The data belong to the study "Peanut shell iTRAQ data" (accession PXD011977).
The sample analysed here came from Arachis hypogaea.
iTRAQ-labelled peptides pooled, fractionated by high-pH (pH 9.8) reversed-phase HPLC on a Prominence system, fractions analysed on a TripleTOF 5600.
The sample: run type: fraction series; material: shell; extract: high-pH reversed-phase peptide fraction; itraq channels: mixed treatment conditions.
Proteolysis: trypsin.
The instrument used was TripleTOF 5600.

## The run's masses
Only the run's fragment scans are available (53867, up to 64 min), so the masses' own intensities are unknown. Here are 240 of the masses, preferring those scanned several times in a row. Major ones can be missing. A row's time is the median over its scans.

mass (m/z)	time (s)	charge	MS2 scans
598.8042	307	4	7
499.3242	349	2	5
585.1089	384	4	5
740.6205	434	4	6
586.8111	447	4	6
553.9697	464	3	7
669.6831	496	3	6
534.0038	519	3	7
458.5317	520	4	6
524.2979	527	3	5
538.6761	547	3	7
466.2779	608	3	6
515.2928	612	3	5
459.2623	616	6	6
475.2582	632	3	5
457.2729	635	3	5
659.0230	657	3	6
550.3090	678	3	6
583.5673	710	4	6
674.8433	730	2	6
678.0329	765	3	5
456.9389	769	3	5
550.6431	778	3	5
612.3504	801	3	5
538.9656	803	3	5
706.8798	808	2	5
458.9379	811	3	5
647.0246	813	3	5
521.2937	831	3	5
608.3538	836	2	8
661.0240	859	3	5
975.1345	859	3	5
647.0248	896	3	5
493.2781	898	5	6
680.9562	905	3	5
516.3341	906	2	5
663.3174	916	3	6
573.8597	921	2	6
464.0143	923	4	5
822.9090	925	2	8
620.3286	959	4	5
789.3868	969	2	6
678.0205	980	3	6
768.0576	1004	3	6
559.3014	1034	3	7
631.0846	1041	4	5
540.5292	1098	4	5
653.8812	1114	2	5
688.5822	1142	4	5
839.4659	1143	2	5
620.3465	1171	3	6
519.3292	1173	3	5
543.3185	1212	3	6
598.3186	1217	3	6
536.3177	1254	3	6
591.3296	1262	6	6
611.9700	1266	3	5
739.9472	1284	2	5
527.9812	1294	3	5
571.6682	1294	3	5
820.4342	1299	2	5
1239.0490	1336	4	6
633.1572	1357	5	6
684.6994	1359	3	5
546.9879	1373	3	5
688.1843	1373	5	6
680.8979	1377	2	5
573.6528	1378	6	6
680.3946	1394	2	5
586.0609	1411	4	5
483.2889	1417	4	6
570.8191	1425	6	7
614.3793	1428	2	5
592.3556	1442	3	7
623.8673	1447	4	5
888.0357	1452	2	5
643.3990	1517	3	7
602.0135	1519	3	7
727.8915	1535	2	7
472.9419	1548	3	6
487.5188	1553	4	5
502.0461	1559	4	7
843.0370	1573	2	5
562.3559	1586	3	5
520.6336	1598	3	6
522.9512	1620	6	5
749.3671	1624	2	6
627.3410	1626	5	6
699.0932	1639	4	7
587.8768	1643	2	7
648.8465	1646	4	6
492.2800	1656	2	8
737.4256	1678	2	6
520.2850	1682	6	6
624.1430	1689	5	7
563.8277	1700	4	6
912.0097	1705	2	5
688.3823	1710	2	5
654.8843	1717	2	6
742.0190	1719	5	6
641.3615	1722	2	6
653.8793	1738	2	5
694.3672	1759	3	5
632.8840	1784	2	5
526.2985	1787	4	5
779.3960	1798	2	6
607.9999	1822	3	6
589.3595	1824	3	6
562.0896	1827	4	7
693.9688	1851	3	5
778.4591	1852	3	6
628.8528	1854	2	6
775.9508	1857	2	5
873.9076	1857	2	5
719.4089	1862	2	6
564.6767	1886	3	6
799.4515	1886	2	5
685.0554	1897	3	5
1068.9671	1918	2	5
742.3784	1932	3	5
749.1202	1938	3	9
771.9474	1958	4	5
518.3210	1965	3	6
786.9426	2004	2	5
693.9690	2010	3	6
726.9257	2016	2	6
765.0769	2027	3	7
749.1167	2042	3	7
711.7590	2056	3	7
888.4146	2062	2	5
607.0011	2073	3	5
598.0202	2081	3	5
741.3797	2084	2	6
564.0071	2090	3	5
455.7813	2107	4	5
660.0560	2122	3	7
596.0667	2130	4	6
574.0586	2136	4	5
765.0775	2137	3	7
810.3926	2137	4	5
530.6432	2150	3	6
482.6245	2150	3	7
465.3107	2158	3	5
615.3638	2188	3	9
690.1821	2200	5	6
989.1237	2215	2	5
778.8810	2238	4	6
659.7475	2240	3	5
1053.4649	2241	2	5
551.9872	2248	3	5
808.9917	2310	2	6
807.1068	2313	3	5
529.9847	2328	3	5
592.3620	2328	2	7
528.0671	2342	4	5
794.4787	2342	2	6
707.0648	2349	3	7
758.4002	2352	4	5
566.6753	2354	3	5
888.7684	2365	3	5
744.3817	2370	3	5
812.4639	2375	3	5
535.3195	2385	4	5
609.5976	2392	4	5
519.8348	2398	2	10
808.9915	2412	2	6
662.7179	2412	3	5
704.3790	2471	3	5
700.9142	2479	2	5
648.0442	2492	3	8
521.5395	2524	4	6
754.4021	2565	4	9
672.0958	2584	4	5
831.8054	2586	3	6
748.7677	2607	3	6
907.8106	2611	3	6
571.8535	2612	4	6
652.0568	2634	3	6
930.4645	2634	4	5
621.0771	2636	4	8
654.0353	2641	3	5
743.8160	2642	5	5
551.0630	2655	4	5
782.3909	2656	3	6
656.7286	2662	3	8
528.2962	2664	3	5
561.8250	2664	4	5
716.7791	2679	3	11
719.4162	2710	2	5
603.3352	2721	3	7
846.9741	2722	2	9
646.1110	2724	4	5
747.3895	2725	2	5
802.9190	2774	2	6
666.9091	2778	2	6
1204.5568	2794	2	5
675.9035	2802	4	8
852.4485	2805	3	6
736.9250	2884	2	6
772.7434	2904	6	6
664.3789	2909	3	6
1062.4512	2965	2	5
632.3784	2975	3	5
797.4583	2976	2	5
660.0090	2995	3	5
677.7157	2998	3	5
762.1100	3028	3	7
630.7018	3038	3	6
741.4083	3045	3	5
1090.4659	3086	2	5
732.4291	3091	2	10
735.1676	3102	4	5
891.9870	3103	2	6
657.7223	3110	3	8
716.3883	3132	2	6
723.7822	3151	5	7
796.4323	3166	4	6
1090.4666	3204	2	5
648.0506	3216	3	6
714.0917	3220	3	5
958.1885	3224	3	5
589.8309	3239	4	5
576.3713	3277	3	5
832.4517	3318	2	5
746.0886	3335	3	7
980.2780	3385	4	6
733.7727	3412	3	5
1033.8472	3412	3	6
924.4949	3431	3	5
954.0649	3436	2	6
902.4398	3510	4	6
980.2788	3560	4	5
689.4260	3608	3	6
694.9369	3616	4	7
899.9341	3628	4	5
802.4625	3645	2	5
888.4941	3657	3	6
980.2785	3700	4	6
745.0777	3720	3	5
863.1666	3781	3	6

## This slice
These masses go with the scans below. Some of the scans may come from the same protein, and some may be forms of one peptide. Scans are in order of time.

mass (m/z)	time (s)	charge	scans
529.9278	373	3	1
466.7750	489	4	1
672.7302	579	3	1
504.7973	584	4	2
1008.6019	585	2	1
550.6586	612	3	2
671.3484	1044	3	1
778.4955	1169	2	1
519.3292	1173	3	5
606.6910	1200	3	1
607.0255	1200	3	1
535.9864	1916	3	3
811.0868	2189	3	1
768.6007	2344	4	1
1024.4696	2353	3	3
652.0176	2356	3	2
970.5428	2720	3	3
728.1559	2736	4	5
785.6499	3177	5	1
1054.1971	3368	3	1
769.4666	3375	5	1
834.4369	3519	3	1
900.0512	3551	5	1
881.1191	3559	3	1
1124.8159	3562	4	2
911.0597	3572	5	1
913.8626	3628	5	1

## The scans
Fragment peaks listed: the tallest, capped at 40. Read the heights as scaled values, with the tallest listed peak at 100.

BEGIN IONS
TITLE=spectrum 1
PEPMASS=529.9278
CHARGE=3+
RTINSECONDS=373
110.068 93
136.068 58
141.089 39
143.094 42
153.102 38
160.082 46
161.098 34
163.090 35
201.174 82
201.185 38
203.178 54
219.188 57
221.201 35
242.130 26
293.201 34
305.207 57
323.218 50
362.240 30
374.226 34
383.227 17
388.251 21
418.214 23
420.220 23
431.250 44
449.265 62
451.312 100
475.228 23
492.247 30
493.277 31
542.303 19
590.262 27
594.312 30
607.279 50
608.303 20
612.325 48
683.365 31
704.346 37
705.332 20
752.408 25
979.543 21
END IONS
Top candidate: (+304.21)-GSYASNPN(+0.98)GPYR [firm]
Marked peaks: 362.240 is b1 | 418.214 is y3-NH3 | 431.250 is b2-H2O | 449.265 is b2 | 475.228 is y4-NH3 | 492.247 is y4 | 590.262 is y5-NH3 | 594.312 is b3-H2O | 607.279 is y5 | 612.325 is b3 | 683.365 is b4 | 704.346 is y6

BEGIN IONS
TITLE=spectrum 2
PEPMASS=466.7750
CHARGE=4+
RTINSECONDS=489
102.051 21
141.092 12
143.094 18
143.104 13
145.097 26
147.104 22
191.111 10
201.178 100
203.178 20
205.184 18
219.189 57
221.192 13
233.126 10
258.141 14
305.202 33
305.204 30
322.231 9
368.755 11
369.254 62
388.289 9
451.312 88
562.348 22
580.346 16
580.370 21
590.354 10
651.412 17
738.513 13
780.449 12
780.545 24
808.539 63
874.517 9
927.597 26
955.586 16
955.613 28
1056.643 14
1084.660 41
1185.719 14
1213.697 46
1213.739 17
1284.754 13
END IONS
Top candidate: (+304.21)-K(+304.21)AFEEAEK(+304.21) [firm]
Marked peaks: 369.254 is b1(2+) | 451.312 is y1 | 562.348 is y2-H2O | 580.370 is y2 | 780.449 is y4 | 780.545 is a2 | 808.539 is b2 | 955.613 is b3 | 1084.660 is b4 | 1213.697 is b5 | 1284.754 is b6

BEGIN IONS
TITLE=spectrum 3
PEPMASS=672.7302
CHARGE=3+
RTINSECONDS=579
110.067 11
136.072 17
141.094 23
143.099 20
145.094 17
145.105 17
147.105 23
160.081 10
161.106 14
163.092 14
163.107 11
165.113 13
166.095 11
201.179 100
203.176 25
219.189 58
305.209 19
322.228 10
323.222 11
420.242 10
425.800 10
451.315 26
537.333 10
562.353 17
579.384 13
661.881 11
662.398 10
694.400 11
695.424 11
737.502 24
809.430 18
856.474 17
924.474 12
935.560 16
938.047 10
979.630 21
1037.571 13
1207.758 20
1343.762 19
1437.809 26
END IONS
Top candidate: (+304.21)-K(+304.21)LEIDDDQK(+304.21) [firm]
Marked peaks: 305.209 is cleaved tag | 425.800 is b2(2+) | 451.315 is y1 | 562.353 is y2-NH3 | 579.384 is y2 | 661.881 is b6(2+) | 694.400 is y3 | 737.502 is b1 | 809.430 is y4 | 924.474 is y5 | 979.630 is b3 | 1207.758 is b5 | 1437.809 is b7

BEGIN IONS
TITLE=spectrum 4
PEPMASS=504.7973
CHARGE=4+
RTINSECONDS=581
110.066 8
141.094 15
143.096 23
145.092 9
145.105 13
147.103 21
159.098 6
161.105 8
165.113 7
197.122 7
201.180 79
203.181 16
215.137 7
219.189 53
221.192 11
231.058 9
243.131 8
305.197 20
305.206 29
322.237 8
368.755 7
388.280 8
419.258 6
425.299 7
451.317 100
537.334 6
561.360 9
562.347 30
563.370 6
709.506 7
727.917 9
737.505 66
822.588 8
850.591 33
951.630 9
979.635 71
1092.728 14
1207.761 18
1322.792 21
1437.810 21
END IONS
Same neutral mass as scan 3, at another charge and at about the same time. Shared peaks include that scan's b1, b3, b5, b7 and y1.
Top candidate: (+304.21)-K(+304.21)LEIDDDQK(+304.21) [firm]
Marked peaks: 451.317 is y1 | 562.347 is y2-NH3 | 709.506 is a1 | 737.505 is b1 | 822.588 is a2 | 850.591 is b2 | 951.630 is a3 | 979.635 is b3 | 1092.728 is b4 | 1207.761 is b5 | 1322.792 is b6 | 1437.810 is b7

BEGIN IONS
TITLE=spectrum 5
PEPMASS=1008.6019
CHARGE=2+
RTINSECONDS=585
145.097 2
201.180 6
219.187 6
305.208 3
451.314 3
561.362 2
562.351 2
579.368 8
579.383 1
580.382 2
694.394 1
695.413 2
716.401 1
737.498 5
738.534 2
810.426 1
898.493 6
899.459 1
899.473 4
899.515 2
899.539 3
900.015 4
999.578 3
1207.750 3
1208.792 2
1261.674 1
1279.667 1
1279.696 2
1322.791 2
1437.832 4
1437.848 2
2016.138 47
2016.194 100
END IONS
Same neutral mass as scan 3, at another charge and at about the same time. Shared peaks include that scan's b1, b5, b7, y1, y2 and y3.
Top candidate: (+304.21)-K(+304.21)LEIDDDQK(+304.21) [good]
Marked peaks: 451.314 is y1 | 561.362 is y2-H2O | 562.351 is y2-NH3 | 579.383 is y2 | 694.394 is y3 | 737.498 is b1 | 999.578 is precursor-H2O(2+) | 1207.750 is b5 | 1261.674 is y8-H2O | 1279.667 is y8 | 1322.791 is b6 | 1437.832 is b7

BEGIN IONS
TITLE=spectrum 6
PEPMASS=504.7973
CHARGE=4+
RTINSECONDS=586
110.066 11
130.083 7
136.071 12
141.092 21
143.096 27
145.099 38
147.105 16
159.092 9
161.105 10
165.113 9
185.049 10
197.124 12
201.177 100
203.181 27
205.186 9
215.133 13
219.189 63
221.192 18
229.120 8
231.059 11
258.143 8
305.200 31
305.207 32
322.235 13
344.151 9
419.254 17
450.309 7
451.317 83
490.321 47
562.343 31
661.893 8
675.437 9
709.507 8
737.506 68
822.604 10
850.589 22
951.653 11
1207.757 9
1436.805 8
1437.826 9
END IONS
Same precursor as scan 4 and at about the same time. The peaks in common include scan 4's b1, b2, b5, b7 and y1.
Top candidate: (+304.21)-K(+304.21)LEIDDDQK(+304.21) [firm]
Marked peaks: 451.317 is y1 | 490.321 is b3(2+) | 562.343 is y2-NH3 | 661.893 is b6(2+) | 709.507 is a1 | 737.506 is b1 | 822.604 is a2 | 850.589 is b2 | 951.653 is a3 | 1207.757 is b5 | 1437.826 is b7

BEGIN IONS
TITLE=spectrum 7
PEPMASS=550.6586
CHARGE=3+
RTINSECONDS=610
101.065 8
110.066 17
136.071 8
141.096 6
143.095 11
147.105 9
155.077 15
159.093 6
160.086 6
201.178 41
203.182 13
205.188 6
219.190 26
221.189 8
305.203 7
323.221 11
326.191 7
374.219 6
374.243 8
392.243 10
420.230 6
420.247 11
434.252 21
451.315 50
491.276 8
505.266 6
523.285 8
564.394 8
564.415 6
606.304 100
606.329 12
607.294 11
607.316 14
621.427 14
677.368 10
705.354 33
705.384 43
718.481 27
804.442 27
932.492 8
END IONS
Top candidate: (+304.21)-EGDVVQPGIK(+304.21) [firm]
Marked peaks: 434.252 is b1 | 451.315 is y1 | 491.276 is b2 | 564.394 is y2 | 606.304 is b3 | 621.427 is y3 | 705.384 is b4 | 718.481 is y4 | 804.442 is b5 | 932.492 is b6

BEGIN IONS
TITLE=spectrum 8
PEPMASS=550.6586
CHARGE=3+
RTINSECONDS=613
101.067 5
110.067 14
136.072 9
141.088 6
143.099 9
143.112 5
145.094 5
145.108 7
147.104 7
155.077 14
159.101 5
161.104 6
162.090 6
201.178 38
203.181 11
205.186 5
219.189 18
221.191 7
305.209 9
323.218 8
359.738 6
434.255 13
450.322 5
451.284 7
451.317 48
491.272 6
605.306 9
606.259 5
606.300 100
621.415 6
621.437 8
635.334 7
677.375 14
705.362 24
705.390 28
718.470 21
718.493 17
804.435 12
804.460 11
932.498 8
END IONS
The same precursor as scan 7 and at about the same time. Recurring here: that scan's b1, b2, b3, b5, b6, y1, y3 and y4.
Top candidate: (+304.21)-EGDVVQPGIK(+304.21) [firm]
Marked peaks: 305.209 is cleaved tag | 359.738 is y4(2+) | 434.255 is b1 | 451.317 is y1 | 491.272 is b2 | 606.300 is b3 | 621.415 is y3 | 677.375 is a4 | 705.362 is b4 | 718.470 is y4 | 804.435 is b5 | 932.498 is b6

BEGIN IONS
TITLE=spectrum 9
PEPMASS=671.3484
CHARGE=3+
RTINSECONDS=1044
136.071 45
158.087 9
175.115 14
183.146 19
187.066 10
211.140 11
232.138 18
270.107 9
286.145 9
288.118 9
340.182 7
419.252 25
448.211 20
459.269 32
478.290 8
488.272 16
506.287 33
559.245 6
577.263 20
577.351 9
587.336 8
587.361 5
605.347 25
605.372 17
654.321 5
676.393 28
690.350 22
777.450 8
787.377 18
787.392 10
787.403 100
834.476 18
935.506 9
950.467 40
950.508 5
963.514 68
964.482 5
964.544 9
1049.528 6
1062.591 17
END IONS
Top candidate: (+304.21)-NSVATGEVYPLESEGR [firm]
Marked peaks: 232.138 is y2 | 270.107 is int TGE-H2O | 288.118 is int TGE | 419.252 is b1 | 448.211 is y4 | 478.290 is a2 | 488.272 is b2-H2O | 506.287 is b2 | 559.245 is y5-H2O | 577.263 is y5 | 577.351 is a3 | 587.336 is b3-H2O | 605.347 is b3 | 676.393 is b4 | 690.350 is y6 | 777.450 is b5 | 787.392 is y7 | 834.476 is b6 | 935.506 is a7 | 950.467 is y8 | 963.514 is b7 | 1049.528 is y9 | 1062.591 is b8

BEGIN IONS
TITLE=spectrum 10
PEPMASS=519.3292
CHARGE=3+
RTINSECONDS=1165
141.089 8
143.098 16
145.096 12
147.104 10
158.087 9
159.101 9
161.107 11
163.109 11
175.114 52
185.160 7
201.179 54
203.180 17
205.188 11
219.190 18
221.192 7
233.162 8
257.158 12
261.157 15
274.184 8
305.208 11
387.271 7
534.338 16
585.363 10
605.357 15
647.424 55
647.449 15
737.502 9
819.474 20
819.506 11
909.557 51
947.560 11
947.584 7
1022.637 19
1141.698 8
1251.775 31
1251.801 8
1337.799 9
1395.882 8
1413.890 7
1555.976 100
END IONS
Top candidate: (+304.21)-K(+304.21)GDLFLVR [firm]
Marked peaks: 257.158 is y2-NH3 | 274.184 is y2 | 387.271 is y3 | 534.338 is y4 | 585.363 is b5(2+) | 647.424 is y5 | 737.502 is b1 | 819.474 is y7 | 909.557 is b3 | 1022.637 is b4 | 1555.976 is precursor

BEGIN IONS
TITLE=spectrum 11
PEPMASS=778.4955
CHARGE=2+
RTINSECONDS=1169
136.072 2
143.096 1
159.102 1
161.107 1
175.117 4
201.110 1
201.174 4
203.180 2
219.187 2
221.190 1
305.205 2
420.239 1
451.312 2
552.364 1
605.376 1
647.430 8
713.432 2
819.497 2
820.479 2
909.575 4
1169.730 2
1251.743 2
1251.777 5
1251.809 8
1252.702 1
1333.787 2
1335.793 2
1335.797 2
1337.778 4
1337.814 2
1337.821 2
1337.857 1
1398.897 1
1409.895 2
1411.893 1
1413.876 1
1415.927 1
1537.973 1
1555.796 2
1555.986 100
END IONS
Top candidate: (+304.21)-K(+304.21)GDLFLVR [good]
Marked peaks: 175.117 is y1 | 647.430 is y5 | 909.575 is b3 | 1169.730 is b5 | 1555.986 is precursor

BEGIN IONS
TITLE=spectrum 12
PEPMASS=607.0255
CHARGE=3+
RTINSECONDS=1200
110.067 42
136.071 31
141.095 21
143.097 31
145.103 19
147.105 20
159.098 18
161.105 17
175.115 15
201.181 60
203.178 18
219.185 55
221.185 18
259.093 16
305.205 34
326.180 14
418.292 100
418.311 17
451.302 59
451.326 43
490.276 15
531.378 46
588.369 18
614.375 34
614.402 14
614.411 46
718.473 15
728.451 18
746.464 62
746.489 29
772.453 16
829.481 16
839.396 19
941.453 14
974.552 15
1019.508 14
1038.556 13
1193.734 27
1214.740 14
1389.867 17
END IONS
Top candidate: (+304.21)-ILTNVGSGGTYK(+304.21) selected as M+1 [firm]
Marked peaks: 418.292 is b1 | 451.326 is y1 | 531.378 is b2 | 614.375 is y2 | 614.411 is b3-H2O | 718.473 is a4 | 728.451 is b4-H2O | 746.464 is b4 | 772.453 is y4 | 829.481 is y5

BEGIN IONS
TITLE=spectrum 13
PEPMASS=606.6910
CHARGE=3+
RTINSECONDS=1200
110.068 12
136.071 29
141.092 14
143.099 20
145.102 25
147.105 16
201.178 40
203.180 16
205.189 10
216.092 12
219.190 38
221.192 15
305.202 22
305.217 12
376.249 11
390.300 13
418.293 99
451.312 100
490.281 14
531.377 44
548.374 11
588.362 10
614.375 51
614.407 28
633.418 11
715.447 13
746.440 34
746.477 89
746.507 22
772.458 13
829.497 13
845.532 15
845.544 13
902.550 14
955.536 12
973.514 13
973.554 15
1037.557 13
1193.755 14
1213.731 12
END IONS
Top candidate: (+304.21)-ILTNVGSGGTYK(+304.21) [firm]
Marked peaks: 390.300 is a1 | 418.293 is b1 | 451.312 is y1 | 531.377 is b2 | 614.375 is y2 | 614.407 is b3-H2O | 845.544 is b5 | 902.550 is b6 | 973.514 is y7

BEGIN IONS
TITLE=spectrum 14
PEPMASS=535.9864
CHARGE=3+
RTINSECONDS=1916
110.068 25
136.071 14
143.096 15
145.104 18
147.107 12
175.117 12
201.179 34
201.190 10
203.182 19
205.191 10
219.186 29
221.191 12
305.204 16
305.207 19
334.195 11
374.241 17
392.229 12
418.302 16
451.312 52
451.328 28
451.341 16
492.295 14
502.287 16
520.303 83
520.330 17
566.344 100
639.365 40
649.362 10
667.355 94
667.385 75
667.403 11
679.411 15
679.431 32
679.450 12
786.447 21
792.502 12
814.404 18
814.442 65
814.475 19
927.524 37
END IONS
Top candidate: (+304.21)-SQFFLIDK(+304.21) [firm]
Marked peaks: 374.241 is int FLI | 451.312 is y1 | 502.287 is b2-H2O | 520.303 is b2 | 566.344 is y2 | 639.365 is a3 | 649.362 is b3-H2O | 679.431 is y3 | 786.447 is a4 | 792.502 is y4 | 814.442 is b4 | 927.524 is b5

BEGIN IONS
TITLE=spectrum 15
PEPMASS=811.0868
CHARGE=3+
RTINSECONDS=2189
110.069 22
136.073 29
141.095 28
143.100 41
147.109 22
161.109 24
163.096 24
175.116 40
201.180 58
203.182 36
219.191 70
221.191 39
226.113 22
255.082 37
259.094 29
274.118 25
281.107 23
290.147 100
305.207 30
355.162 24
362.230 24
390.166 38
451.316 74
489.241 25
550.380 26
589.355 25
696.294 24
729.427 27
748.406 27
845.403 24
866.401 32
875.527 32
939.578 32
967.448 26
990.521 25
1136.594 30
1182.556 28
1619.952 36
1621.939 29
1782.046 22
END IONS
Top candidate: (+304.21)-GINASQFNLSQTGIGSFN(+0.98)DR [good]
Marked peaks: 175.116 is y1 | 290.147 is y2 | 362.230 is b1 | 589.355 is b3 | 696.294 is y6 | 729.427 is b5-H2O | 866.401 is y8 | 967.448 is y9 | 1136.594 is b8 | 1182.556 is y11

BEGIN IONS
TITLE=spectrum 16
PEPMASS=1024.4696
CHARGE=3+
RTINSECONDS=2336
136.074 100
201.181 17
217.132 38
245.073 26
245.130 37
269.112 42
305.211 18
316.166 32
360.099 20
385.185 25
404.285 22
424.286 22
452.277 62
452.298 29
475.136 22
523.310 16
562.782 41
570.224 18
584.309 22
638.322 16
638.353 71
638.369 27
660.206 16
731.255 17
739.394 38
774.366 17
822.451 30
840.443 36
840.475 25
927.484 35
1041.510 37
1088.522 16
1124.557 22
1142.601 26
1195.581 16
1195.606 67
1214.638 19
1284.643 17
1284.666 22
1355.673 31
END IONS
Top candidate: (+304.21)-FADTTSGGTAAASDPFASAGGADEDDLYS [good]
Marked peaks: 136.074 is imm Y | 217.132 is int PF-CO | 245.130 is int PF | 269.112 is y2 | 305.211 is cleaved tag | 316.166 is int PFA | 424.286 is a1 | 452.277 is b1 | 523.310 is b2 | 638.353 is b3 | 739.394 is b4 | 840.443 is b5 | 927.484 is b6 | 1041.510 is b8 | 1124.557 is b9-H2O | 1195.581 is b10-H2O | 1284.643 is b11 | 1355.673 is b12

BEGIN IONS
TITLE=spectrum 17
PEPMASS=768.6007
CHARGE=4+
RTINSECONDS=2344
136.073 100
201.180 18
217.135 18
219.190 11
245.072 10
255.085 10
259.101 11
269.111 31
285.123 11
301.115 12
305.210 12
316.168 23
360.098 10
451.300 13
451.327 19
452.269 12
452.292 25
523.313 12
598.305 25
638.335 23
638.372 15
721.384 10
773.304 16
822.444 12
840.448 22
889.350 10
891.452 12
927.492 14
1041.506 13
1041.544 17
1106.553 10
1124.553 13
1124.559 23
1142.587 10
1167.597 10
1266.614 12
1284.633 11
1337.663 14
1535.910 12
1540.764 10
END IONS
The same neutral mass as scan 16, in a different charge state and at about the same time. The peaks in common include that scan's b1, b2, b5, b8, b11 and y2.
Top candidate: (+304.21)-FADTTSGGTAAASDPFASAGGADEDDLYS [tentative]
Marked peaks: 136.073 is imm Y | 269.111 is y2 | 305.210 is cleaved tag | 360.098 is int DED | 452.269 is b1 | 523.313 is b2 | 638.335 is b3 | 721.384 is b4-H2O | 840.448 is b5 | 1041.506 is b8 | 1124.553 is b9-H2O | 1266.614 is b11-H2O | 1284.633 is b11 | 1337.663 is b12-H2O

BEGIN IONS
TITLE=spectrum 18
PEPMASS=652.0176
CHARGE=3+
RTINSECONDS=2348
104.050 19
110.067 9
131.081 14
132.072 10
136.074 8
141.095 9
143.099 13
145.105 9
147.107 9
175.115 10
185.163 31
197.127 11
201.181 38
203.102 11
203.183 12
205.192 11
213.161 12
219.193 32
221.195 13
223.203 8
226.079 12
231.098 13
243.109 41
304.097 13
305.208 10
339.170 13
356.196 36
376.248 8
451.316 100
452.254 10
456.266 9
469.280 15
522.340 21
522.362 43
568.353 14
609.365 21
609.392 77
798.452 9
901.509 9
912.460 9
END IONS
Top candidate: VLNQLLTEMDGMSAK(+304.21) [good]
Marked peaks: 104.050 is imm M | 185.163 is a2 | 213.161 is b2 | 304.097 is int MDG | 356.196 is int LNQ | 451.316 is y1 | 469.280 is int LNQL | 522.362 is y2 | 568.353 is b5 | 609.392 is y3 | 912.460 is y6

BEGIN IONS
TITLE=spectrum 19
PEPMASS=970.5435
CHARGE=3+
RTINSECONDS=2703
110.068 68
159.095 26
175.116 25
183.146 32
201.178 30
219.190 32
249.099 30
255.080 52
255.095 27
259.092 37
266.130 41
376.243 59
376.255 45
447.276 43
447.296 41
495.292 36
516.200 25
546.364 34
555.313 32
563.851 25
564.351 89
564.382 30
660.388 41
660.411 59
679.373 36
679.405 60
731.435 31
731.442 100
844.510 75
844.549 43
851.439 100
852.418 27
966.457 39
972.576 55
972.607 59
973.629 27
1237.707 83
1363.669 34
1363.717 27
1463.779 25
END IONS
Top candidate: (+304.21)-AAVNALQHQPIVNAVIDGDDIIYR [firm]
Marked peaks: 110.068 is imm H | 175.116 is y1 | 376.255 is b1 | 495.292 is int PIVNA | 546.364 is b3 | 555.313 is b8(2+) | 564.351 is y4 | 660.388 is b4 | 679.373 is y5 | 731.435 is b5 | 844.510 is b6 | 851.439 is y7 | 966.457 is y8 | 972.576 is b7 | 1237.707 is b9 | 1363.669 is y12

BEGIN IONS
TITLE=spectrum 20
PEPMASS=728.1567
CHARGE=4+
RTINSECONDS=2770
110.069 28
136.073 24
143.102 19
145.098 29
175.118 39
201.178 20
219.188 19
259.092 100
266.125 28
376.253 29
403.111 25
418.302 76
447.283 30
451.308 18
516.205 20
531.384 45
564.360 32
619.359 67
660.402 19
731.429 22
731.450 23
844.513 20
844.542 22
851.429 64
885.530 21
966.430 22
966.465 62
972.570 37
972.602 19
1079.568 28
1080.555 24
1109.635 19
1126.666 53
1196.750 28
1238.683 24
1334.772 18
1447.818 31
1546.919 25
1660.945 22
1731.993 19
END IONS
Same neutral mass as scan 19, in a different charge state. The peaks in common include scan 19's b4, b5, b6, b7, y1, y4, y7 and y8.
Top candidate: (+304.21)-AAVNALQHQPIVNAVIDGDDIIYR [firm]
Marked peaks: 110.069 is imm H | 136.073 is imm Y | 175.118 is y1 | 266.125 is int QH | 376.253 is b1 | 403.111 is int DGDD | 447.283 is b2 | 564.360 is y4 | 619.359 is b9(2+) | 660.402 is b4 | 731.429 is b5 | 844.513 is b6 | 851.429 is y7 | 966.465 is y8 | 972.570 is b7 | 1109.635 is b8 | 1334.772 is b10 | 1447.818 is b11 | 1546.919 is b12 | 1660.945 is b13 | 1731.993 is b14

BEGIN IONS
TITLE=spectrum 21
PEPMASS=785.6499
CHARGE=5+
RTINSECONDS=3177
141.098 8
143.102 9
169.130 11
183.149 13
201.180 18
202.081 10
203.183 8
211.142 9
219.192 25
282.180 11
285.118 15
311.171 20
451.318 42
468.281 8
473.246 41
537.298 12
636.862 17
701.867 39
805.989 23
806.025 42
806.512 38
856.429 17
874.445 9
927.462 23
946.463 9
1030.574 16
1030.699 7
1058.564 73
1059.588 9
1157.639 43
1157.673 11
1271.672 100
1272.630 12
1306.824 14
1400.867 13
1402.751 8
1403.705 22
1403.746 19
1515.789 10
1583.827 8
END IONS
Top candidate: not identified

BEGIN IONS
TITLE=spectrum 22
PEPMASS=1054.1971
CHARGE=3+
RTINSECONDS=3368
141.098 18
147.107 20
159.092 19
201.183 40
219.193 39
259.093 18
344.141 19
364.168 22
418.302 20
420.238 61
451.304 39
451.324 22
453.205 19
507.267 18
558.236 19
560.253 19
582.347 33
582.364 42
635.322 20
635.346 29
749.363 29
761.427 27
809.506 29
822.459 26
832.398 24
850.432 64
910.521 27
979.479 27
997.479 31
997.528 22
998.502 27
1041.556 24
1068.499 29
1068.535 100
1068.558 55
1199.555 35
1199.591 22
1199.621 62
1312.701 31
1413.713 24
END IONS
Top candidate: (+304.21)-DSQNTFAMLTTFNEVDMTNLMK(+304.21) selected as M+1 [fair]; or (+304.21)-DSQNTFAMLTTFN(+0.98)EVDMTNLMK(+304.21) [speculative]
Marked peaks, taking the likeliest candidate: 344.141 is int EVD | 420.238 is b1 | 451.324 is y1 | 507.267 is b2 | 582.364 is y2 | 635.322 is b3 | 749.363 is b4 | 832.398 is b5-H2O | 850.432 is b5 | 910.521 is y5 | 979.479 is b6-H2O | 997.479 is b6 | 1041.556 is y6 | 1068.535 is b7 | 1199.555 is b8 | 1413.713 is b10

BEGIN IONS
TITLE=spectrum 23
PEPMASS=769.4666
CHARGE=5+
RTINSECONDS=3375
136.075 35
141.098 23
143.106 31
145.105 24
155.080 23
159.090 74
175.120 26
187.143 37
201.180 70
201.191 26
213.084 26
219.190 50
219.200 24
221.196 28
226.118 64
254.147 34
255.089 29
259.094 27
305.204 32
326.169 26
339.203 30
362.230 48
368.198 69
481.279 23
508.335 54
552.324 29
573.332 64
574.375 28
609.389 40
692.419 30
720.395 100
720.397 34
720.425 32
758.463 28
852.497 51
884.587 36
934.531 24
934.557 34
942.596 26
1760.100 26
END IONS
Top candidate: (+304.21)-GPNFLTPQILK(+304.21)PDLIAPGVNIIAGWTGK(+304.21) [good]
Marked peaks: 159.090 is imm W | 226.118 is int APG | 326.169 is int PDL | 339.203 is int PQI | 362.230 is b1 | 481.279 is int PGVNI | 508.335 is y2 | 573.332 is b3 | 609.389 is y3 | 720.397 is b4 | 852.497 is y5 | 884.587 is int PQILK(+304.21) | 934.531 is b6

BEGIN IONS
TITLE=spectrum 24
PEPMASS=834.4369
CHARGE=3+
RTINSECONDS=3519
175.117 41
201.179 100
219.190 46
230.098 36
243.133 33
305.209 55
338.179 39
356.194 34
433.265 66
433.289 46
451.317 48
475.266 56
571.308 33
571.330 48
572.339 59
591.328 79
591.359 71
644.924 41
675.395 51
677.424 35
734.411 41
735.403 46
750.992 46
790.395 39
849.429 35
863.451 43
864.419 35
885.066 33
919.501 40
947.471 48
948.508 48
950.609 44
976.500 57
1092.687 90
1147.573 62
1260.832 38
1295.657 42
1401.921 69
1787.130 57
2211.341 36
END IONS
Top candidate: (+304.21)-QSAPC(+57.02)VLFFDELDSIATQR [good]
Marked peaks: 175.117 is y1 | 305.209 is cleaved tag | 433.265 is b1 | 571.308 is y5-NH3 | 591.328 is b3 | 790.395 is y7 | 947.471 is b6

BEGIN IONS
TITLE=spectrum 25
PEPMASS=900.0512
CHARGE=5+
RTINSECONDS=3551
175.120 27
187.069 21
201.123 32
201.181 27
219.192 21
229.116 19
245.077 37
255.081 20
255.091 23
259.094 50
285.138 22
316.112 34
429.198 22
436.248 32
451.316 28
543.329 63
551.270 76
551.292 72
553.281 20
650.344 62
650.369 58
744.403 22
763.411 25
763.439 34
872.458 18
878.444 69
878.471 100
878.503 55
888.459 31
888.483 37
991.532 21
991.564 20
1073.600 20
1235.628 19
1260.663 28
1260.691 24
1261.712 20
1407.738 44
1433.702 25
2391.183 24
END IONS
Top candidate: (+304.21)-MDVIDLEDESIDAEILNSMAVTNEHFSTALGSSNPSALR [good]
Marked peaks: 175.120 is y1 | 201.123 is int SI | 245.077 is int ED | 285.138 is int HF | 429.198 is int IDAE | 436.248 is b1 | 543.329 is y5 | 551.270 is b2 | 650.344 is b3 | 744.403 is y7 | 763.439 is b4 | 878.471 is b5 | 888.459 is y9 | 991.532 is b6 | 1235.628 is b8 | 1260.663 is y13 | 1407.738 is y14 | 1433.702 is b10-H2O | 2391.183 is y23

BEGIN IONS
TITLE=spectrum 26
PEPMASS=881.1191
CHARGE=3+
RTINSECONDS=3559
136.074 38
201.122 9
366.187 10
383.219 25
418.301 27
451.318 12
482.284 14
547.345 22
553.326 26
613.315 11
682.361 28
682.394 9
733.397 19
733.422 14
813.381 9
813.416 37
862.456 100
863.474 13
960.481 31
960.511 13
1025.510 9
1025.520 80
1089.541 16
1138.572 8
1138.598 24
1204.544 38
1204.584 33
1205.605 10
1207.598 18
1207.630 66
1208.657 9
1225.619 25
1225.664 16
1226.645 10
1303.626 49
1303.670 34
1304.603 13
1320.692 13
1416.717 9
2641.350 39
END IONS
Top candidate: (+304.21)-LEGEEYLSIVDEFMEAVHAR [firm]
Marked peaks: 136.074 is imm Y | 366.187 is y3-NH3 | 383.219 is y3 | 418.301 is b1 | 482.284 is y4 | 547.345 is b2 | 553.326 is y5 | 682.361 is y6 | 733.397 is b4 | 813.416 is y7 | 862.456 is b5 | 960.481 is y8 | 1025.510 is b6 | 1089.541 is y9 | 1138.598 is b7 | 1204.544 is y10 | 1207.630 is b8-H2O | 1225.619 is b8 | 1303.626 is y11 | 1320.692 is b9-H2O | 1416.717 is y12 | 2641.350 is precursor

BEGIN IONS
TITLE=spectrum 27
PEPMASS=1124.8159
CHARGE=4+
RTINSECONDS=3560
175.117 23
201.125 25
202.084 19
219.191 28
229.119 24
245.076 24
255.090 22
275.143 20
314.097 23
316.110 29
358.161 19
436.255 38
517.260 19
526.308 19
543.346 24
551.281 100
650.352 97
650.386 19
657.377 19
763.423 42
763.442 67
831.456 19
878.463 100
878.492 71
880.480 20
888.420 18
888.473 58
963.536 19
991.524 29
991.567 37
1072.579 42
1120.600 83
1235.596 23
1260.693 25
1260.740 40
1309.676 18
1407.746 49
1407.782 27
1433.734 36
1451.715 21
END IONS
Same neutral mass as scan 25, at another charge and at about the same time. The peaks in common include that scan's b1, b2, b3, b4, b5, b6, y1 and y14.
Top candidate: (+304.21)-MDVIDLEDESIDAEILNSMAVTNEHFSTALGSSNPSALR [good]
Marked peaks: 175.117 is y1 | 201.125 is int SI | 202.084 is int NS | 229.119 is int ID | 245.076 is int ED | 358.161 is int DLE | 436.255 is b1 | 526.308 is y5-NH3 | 551.281 is b2 | 650.352 is b3 | 657.377 is y6 | 763.423 is b4 | 878.463 is b5 | 991.524 is b6 | 1072.579 is y11 | 1120.600 is b7 | 1235.596 is b8 | 1407.746 is y14 | 1451.715 is b10

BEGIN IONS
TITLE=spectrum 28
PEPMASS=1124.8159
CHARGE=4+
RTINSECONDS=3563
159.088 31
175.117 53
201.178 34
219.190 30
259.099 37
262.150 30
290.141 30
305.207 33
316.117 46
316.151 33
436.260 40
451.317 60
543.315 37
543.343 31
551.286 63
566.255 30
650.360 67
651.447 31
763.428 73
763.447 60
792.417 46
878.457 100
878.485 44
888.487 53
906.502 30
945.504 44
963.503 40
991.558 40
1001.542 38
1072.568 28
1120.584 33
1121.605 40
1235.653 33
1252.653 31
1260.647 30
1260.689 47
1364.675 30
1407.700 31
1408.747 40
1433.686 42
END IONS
The same precursor as scan 27 and at about the same time. Shared peaks include scan 27's b1, b2, b3, b4, b5, b7, y1 and y11.
Top candidate: (+304.21)-MDVIDLEDESIDAEILNSMAVTNEHFSTALGSSNPSALR [good]
Marked peaks: 175.117 is y1 | 316.151 is int SID | 436.260 is b1 | 543.315 is y5 | 551.286 is b2 | 650.360 is b3 | 763.428 is b4 | 878.457 is b5 | 991.558 is b6 | 1001.542 is y10 | 1072.568 is y11 | 1120.584 is b7 | 1260.647 is y13 | 1364.675 is b9 | 1407.700 is y14 | 1433.686 is b10-H2O

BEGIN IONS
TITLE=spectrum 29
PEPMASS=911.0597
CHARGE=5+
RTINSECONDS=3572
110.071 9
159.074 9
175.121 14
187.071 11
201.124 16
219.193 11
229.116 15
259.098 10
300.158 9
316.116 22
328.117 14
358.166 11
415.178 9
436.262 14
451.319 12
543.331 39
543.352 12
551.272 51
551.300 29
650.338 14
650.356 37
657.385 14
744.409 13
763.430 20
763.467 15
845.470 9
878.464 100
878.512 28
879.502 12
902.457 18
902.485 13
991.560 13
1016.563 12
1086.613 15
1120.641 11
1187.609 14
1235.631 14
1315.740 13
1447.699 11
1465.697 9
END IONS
Top candidate: (+304.21)-MDVIDLEDETIDAEVLNSMAVTNEHFQTALGTSNPSALR [good]
Marked peaks: 110.071 is imm H | 175.121 is y1 | 201.124 is int VT | 300.158 is int IDA | 316.116 is int DAE | 358.166 is int DLE | 436.262 is b1 | 543.331 is y5 | 551.272 is b2 | 650.356 is b3 | 657.385 is y6 | 744.409 is y7 | 763.430 is b4 | 845.470 is y8 | 878.464 is b5 | 902.457 is y9 | 991.560 is b6 | 1086.613 is y11 | 1235.631 is b8 | 1447.699 is b10-H2O | 1465.697 is b10

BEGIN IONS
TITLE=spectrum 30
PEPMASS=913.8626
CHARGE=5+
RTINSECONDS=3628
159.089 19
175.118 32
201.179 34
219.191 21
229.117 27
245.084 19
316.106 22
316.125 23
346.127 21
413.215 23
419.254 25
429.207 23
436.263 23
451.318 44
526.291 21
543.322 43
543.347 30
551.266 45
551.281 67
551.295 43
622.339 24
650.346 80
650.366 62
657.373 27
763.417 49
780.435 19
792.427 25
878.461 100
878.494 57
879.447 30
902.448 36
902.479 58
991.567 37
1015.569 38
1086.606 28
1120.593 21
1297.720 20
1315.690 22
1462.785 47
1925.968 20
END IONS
Top candidate: (+304.21)-MDVIDLEDETIDAEILNSMAVTNEHFQTALGTSNPSALR [good]
Marked peaks: 175.118 is y1 | 346.127 is int DET | 526.291 is y5-NH3 | 543.322 is y5 | 551.281 is b2 | 650.346 is b3 | 657.373 is y6 | 878.461 is b5 | 902.479 is y9 | 1015.569 is y10 | 1086.606 is y11 | 1120.593 is b7 | 1315.690 is y13 | 1462.785 is y14 | 1925.968 is y18-H2O

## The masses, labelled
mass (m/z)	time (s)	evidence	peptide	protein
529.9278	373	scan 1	(+304.21)-GSYASNPN(+0.98)GPYR	Glycosyl hydrolase family 13 catalytic domain-containing protein (A0A445BGR2)
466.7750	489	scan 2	(+304.21)-K(+304.21)AFEEAEK(+304.21)	Cell division cycle protein 48 (A0A445CRD7)
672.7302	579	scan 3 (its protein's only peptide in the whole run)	(+304.21)-K(+304.21)LEIDDDQK(+304.21)	40S ribosomal protein S6 (A0A445BNH3) (rests on one peptide)
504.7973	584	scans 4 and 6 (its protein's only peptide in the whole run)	(+304.21)-K(+304.21)LEIDDDQK(+304.21)	40S ribosomal protein S6 (A0A445BNH3) (rests on one peptide)
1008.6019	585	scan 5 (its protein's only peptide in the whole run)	(+304.21)-K(+304.21)LEIDDDQK(+304.21)	40S ribosomal protein S6 (A0A445BNH3) (rests on one peptide)
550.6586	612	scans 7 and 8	(+304.21)-EGDVVQPGIK(+304.21)	a variant or close relative of dihydrolipoyllysine-residue succinyltransferase (A0A445C3D4)
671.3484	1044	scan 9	(+304.21)-NSVATGEVYPLESEGR	3-isopropylmalate dehydratase (A0A6B9V4X4)
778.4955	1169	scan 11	(+304.21)-K(+304.21)GDLFLVR	Cell division cycle protein 48 (A0A445CRD7)
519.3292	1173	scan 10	(+304.21)-K(+304.21)GDLFLVR	Cell division cycle protein 48 (A0A445CRD7)
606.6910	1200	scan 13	(+304.21)-ILTNVGSGGTYK(+304.21)	Subtilisin-like protease SBT1.7 (A0A444YW37)
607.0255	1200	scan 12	(+304.21)-ILTNVGSGGTYK(+304.21) selected as M+1	Subtilisin-like protease SBT1.7 (A0A444YW37)
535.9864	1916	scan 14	(+304.21)-SQFFLIDK(+304.21)	Malic enzyme (A0A445ADN6)
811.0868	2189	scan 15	(+304.21)-GINASQFNLSQTGIGSFN(+0.98)DR	Glycosyl hydrolase family 13 catalytic domain-containing protein (A0A445BGR2)
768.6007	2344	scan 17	(+304.21)-FADTTSGGTAAASDPFASAGGADEDDLYS (uncertain)	Cell division cycle protein 48 (A0A445CRD7), if the peptide is right
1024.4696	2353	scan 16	(+304.21)-FADTTSGGTAAASDPFASAGGADEDDLYS	Cell division cycle protein 48 (A0A445CRD7)
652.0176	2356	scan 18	VLNQLLTEMDGMSAK(+304.21)	Cell division cycle protein 48 (A0A445CRD7)
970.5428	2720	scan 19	(+304.21)-AAVNALQHQPIVNAVIDGDDIIYR	dihydrolipoyllysine-residue succinyltransferase (A0A445C3D4)
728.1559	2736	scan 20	(+304.21)-AAVNALQHQPIVNAVIDGDDIIYR	dihydrolipoyllysine-residue succinyltransferase (A0A445C3D4)
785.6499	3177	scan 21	unlabelled	-
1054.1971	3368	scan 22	(+304.21)-DSQNTFAMLTTFNEVDMTNLMK(+304.21) selected as M+1 (uncertain)	dihydrolipoyllysine-residue succinyltransferase (A0A445C3D4)
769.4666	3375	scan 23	(+304.21)-GPNFLTPQILK(+304.21)PDLIAPGVNIIAGWTGK(+304.21)	Subtilisin-like protease SBT1.7 (A0A444YW37)
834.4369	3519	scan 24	(+304.21)-QSAPC(+57.02)VLFFDELDSIATQR	a variant or close relative of Cell division cycle protein 48 (A0A445CRD7)
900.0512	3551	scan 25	(+304.21)-MDVIDLEDESIDAEILNSMAVTNEHFSTALGSSNPSALR	Cell division cycle protein 48 (A0A445CRD7)
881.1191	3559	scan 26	(+304.21)-LEGEEYLSIVDEFMEAVHAR	Malic enzyme (A0A445ADN6)
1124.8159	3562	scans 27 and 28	(+304.21)-MDVIDLEDESIDAEILNSMAVTNEHFSTALGSSNPSALR	Cell division cycle protein 48 (A0A445CRD7)
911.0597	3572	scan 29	(+304.21)-MDVIDLEDETIDAEVLNSMAVTNEHFQTALGTSNPSALR	a variant or close relative of Cell division cycle protein 48 (A0A445CRD7)
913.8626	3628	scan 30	(+304.21)-MDVIDLEDETIDAEILNSMAVTNEHFQTALGTSNPSALR	a variant or close relative of Cell division cycle protein 48 (A0A445CRD7)

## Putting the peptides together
- Scans 1 and 15: 2 peptides of Glycosyl hydrolase family 13 catalytic domain-containing protein (Ahy_A09g042770, A0A445BGR2). These scans cover residues 444-455 and 600-619 of its 963 residues.
- Scans 2, 10, 11, 16, 18, 24, 25, 27, 28, 29 and 30: 8 peptides of Cell division cycle protein 48 (Ahy_A06g028577, A0A445CRD7) or of its close relatives. Scan 17 may belong here too.
- Scans 7, 8, 19, 20 and 22: 3 peptides of dihydrolipoyllysine-residue succinyltransferase (Ahy_A07g031272, A0A445C3D4) or of its close relatives.
- Scans 12, 13 and 23: 2 peptides of Subtilisin-like protease SBT1.7 (Ahy_B06g085930, A0A444YW37). These scans cover residues 495-522 and 690-701 of its 768 residues.
- Scans 14 and 26: 2 peptides of Malic enzyme (Ahy_B02g058031, A0A445ADN6). These scans cover residues 244-263 and 360-367 of its 604 residues.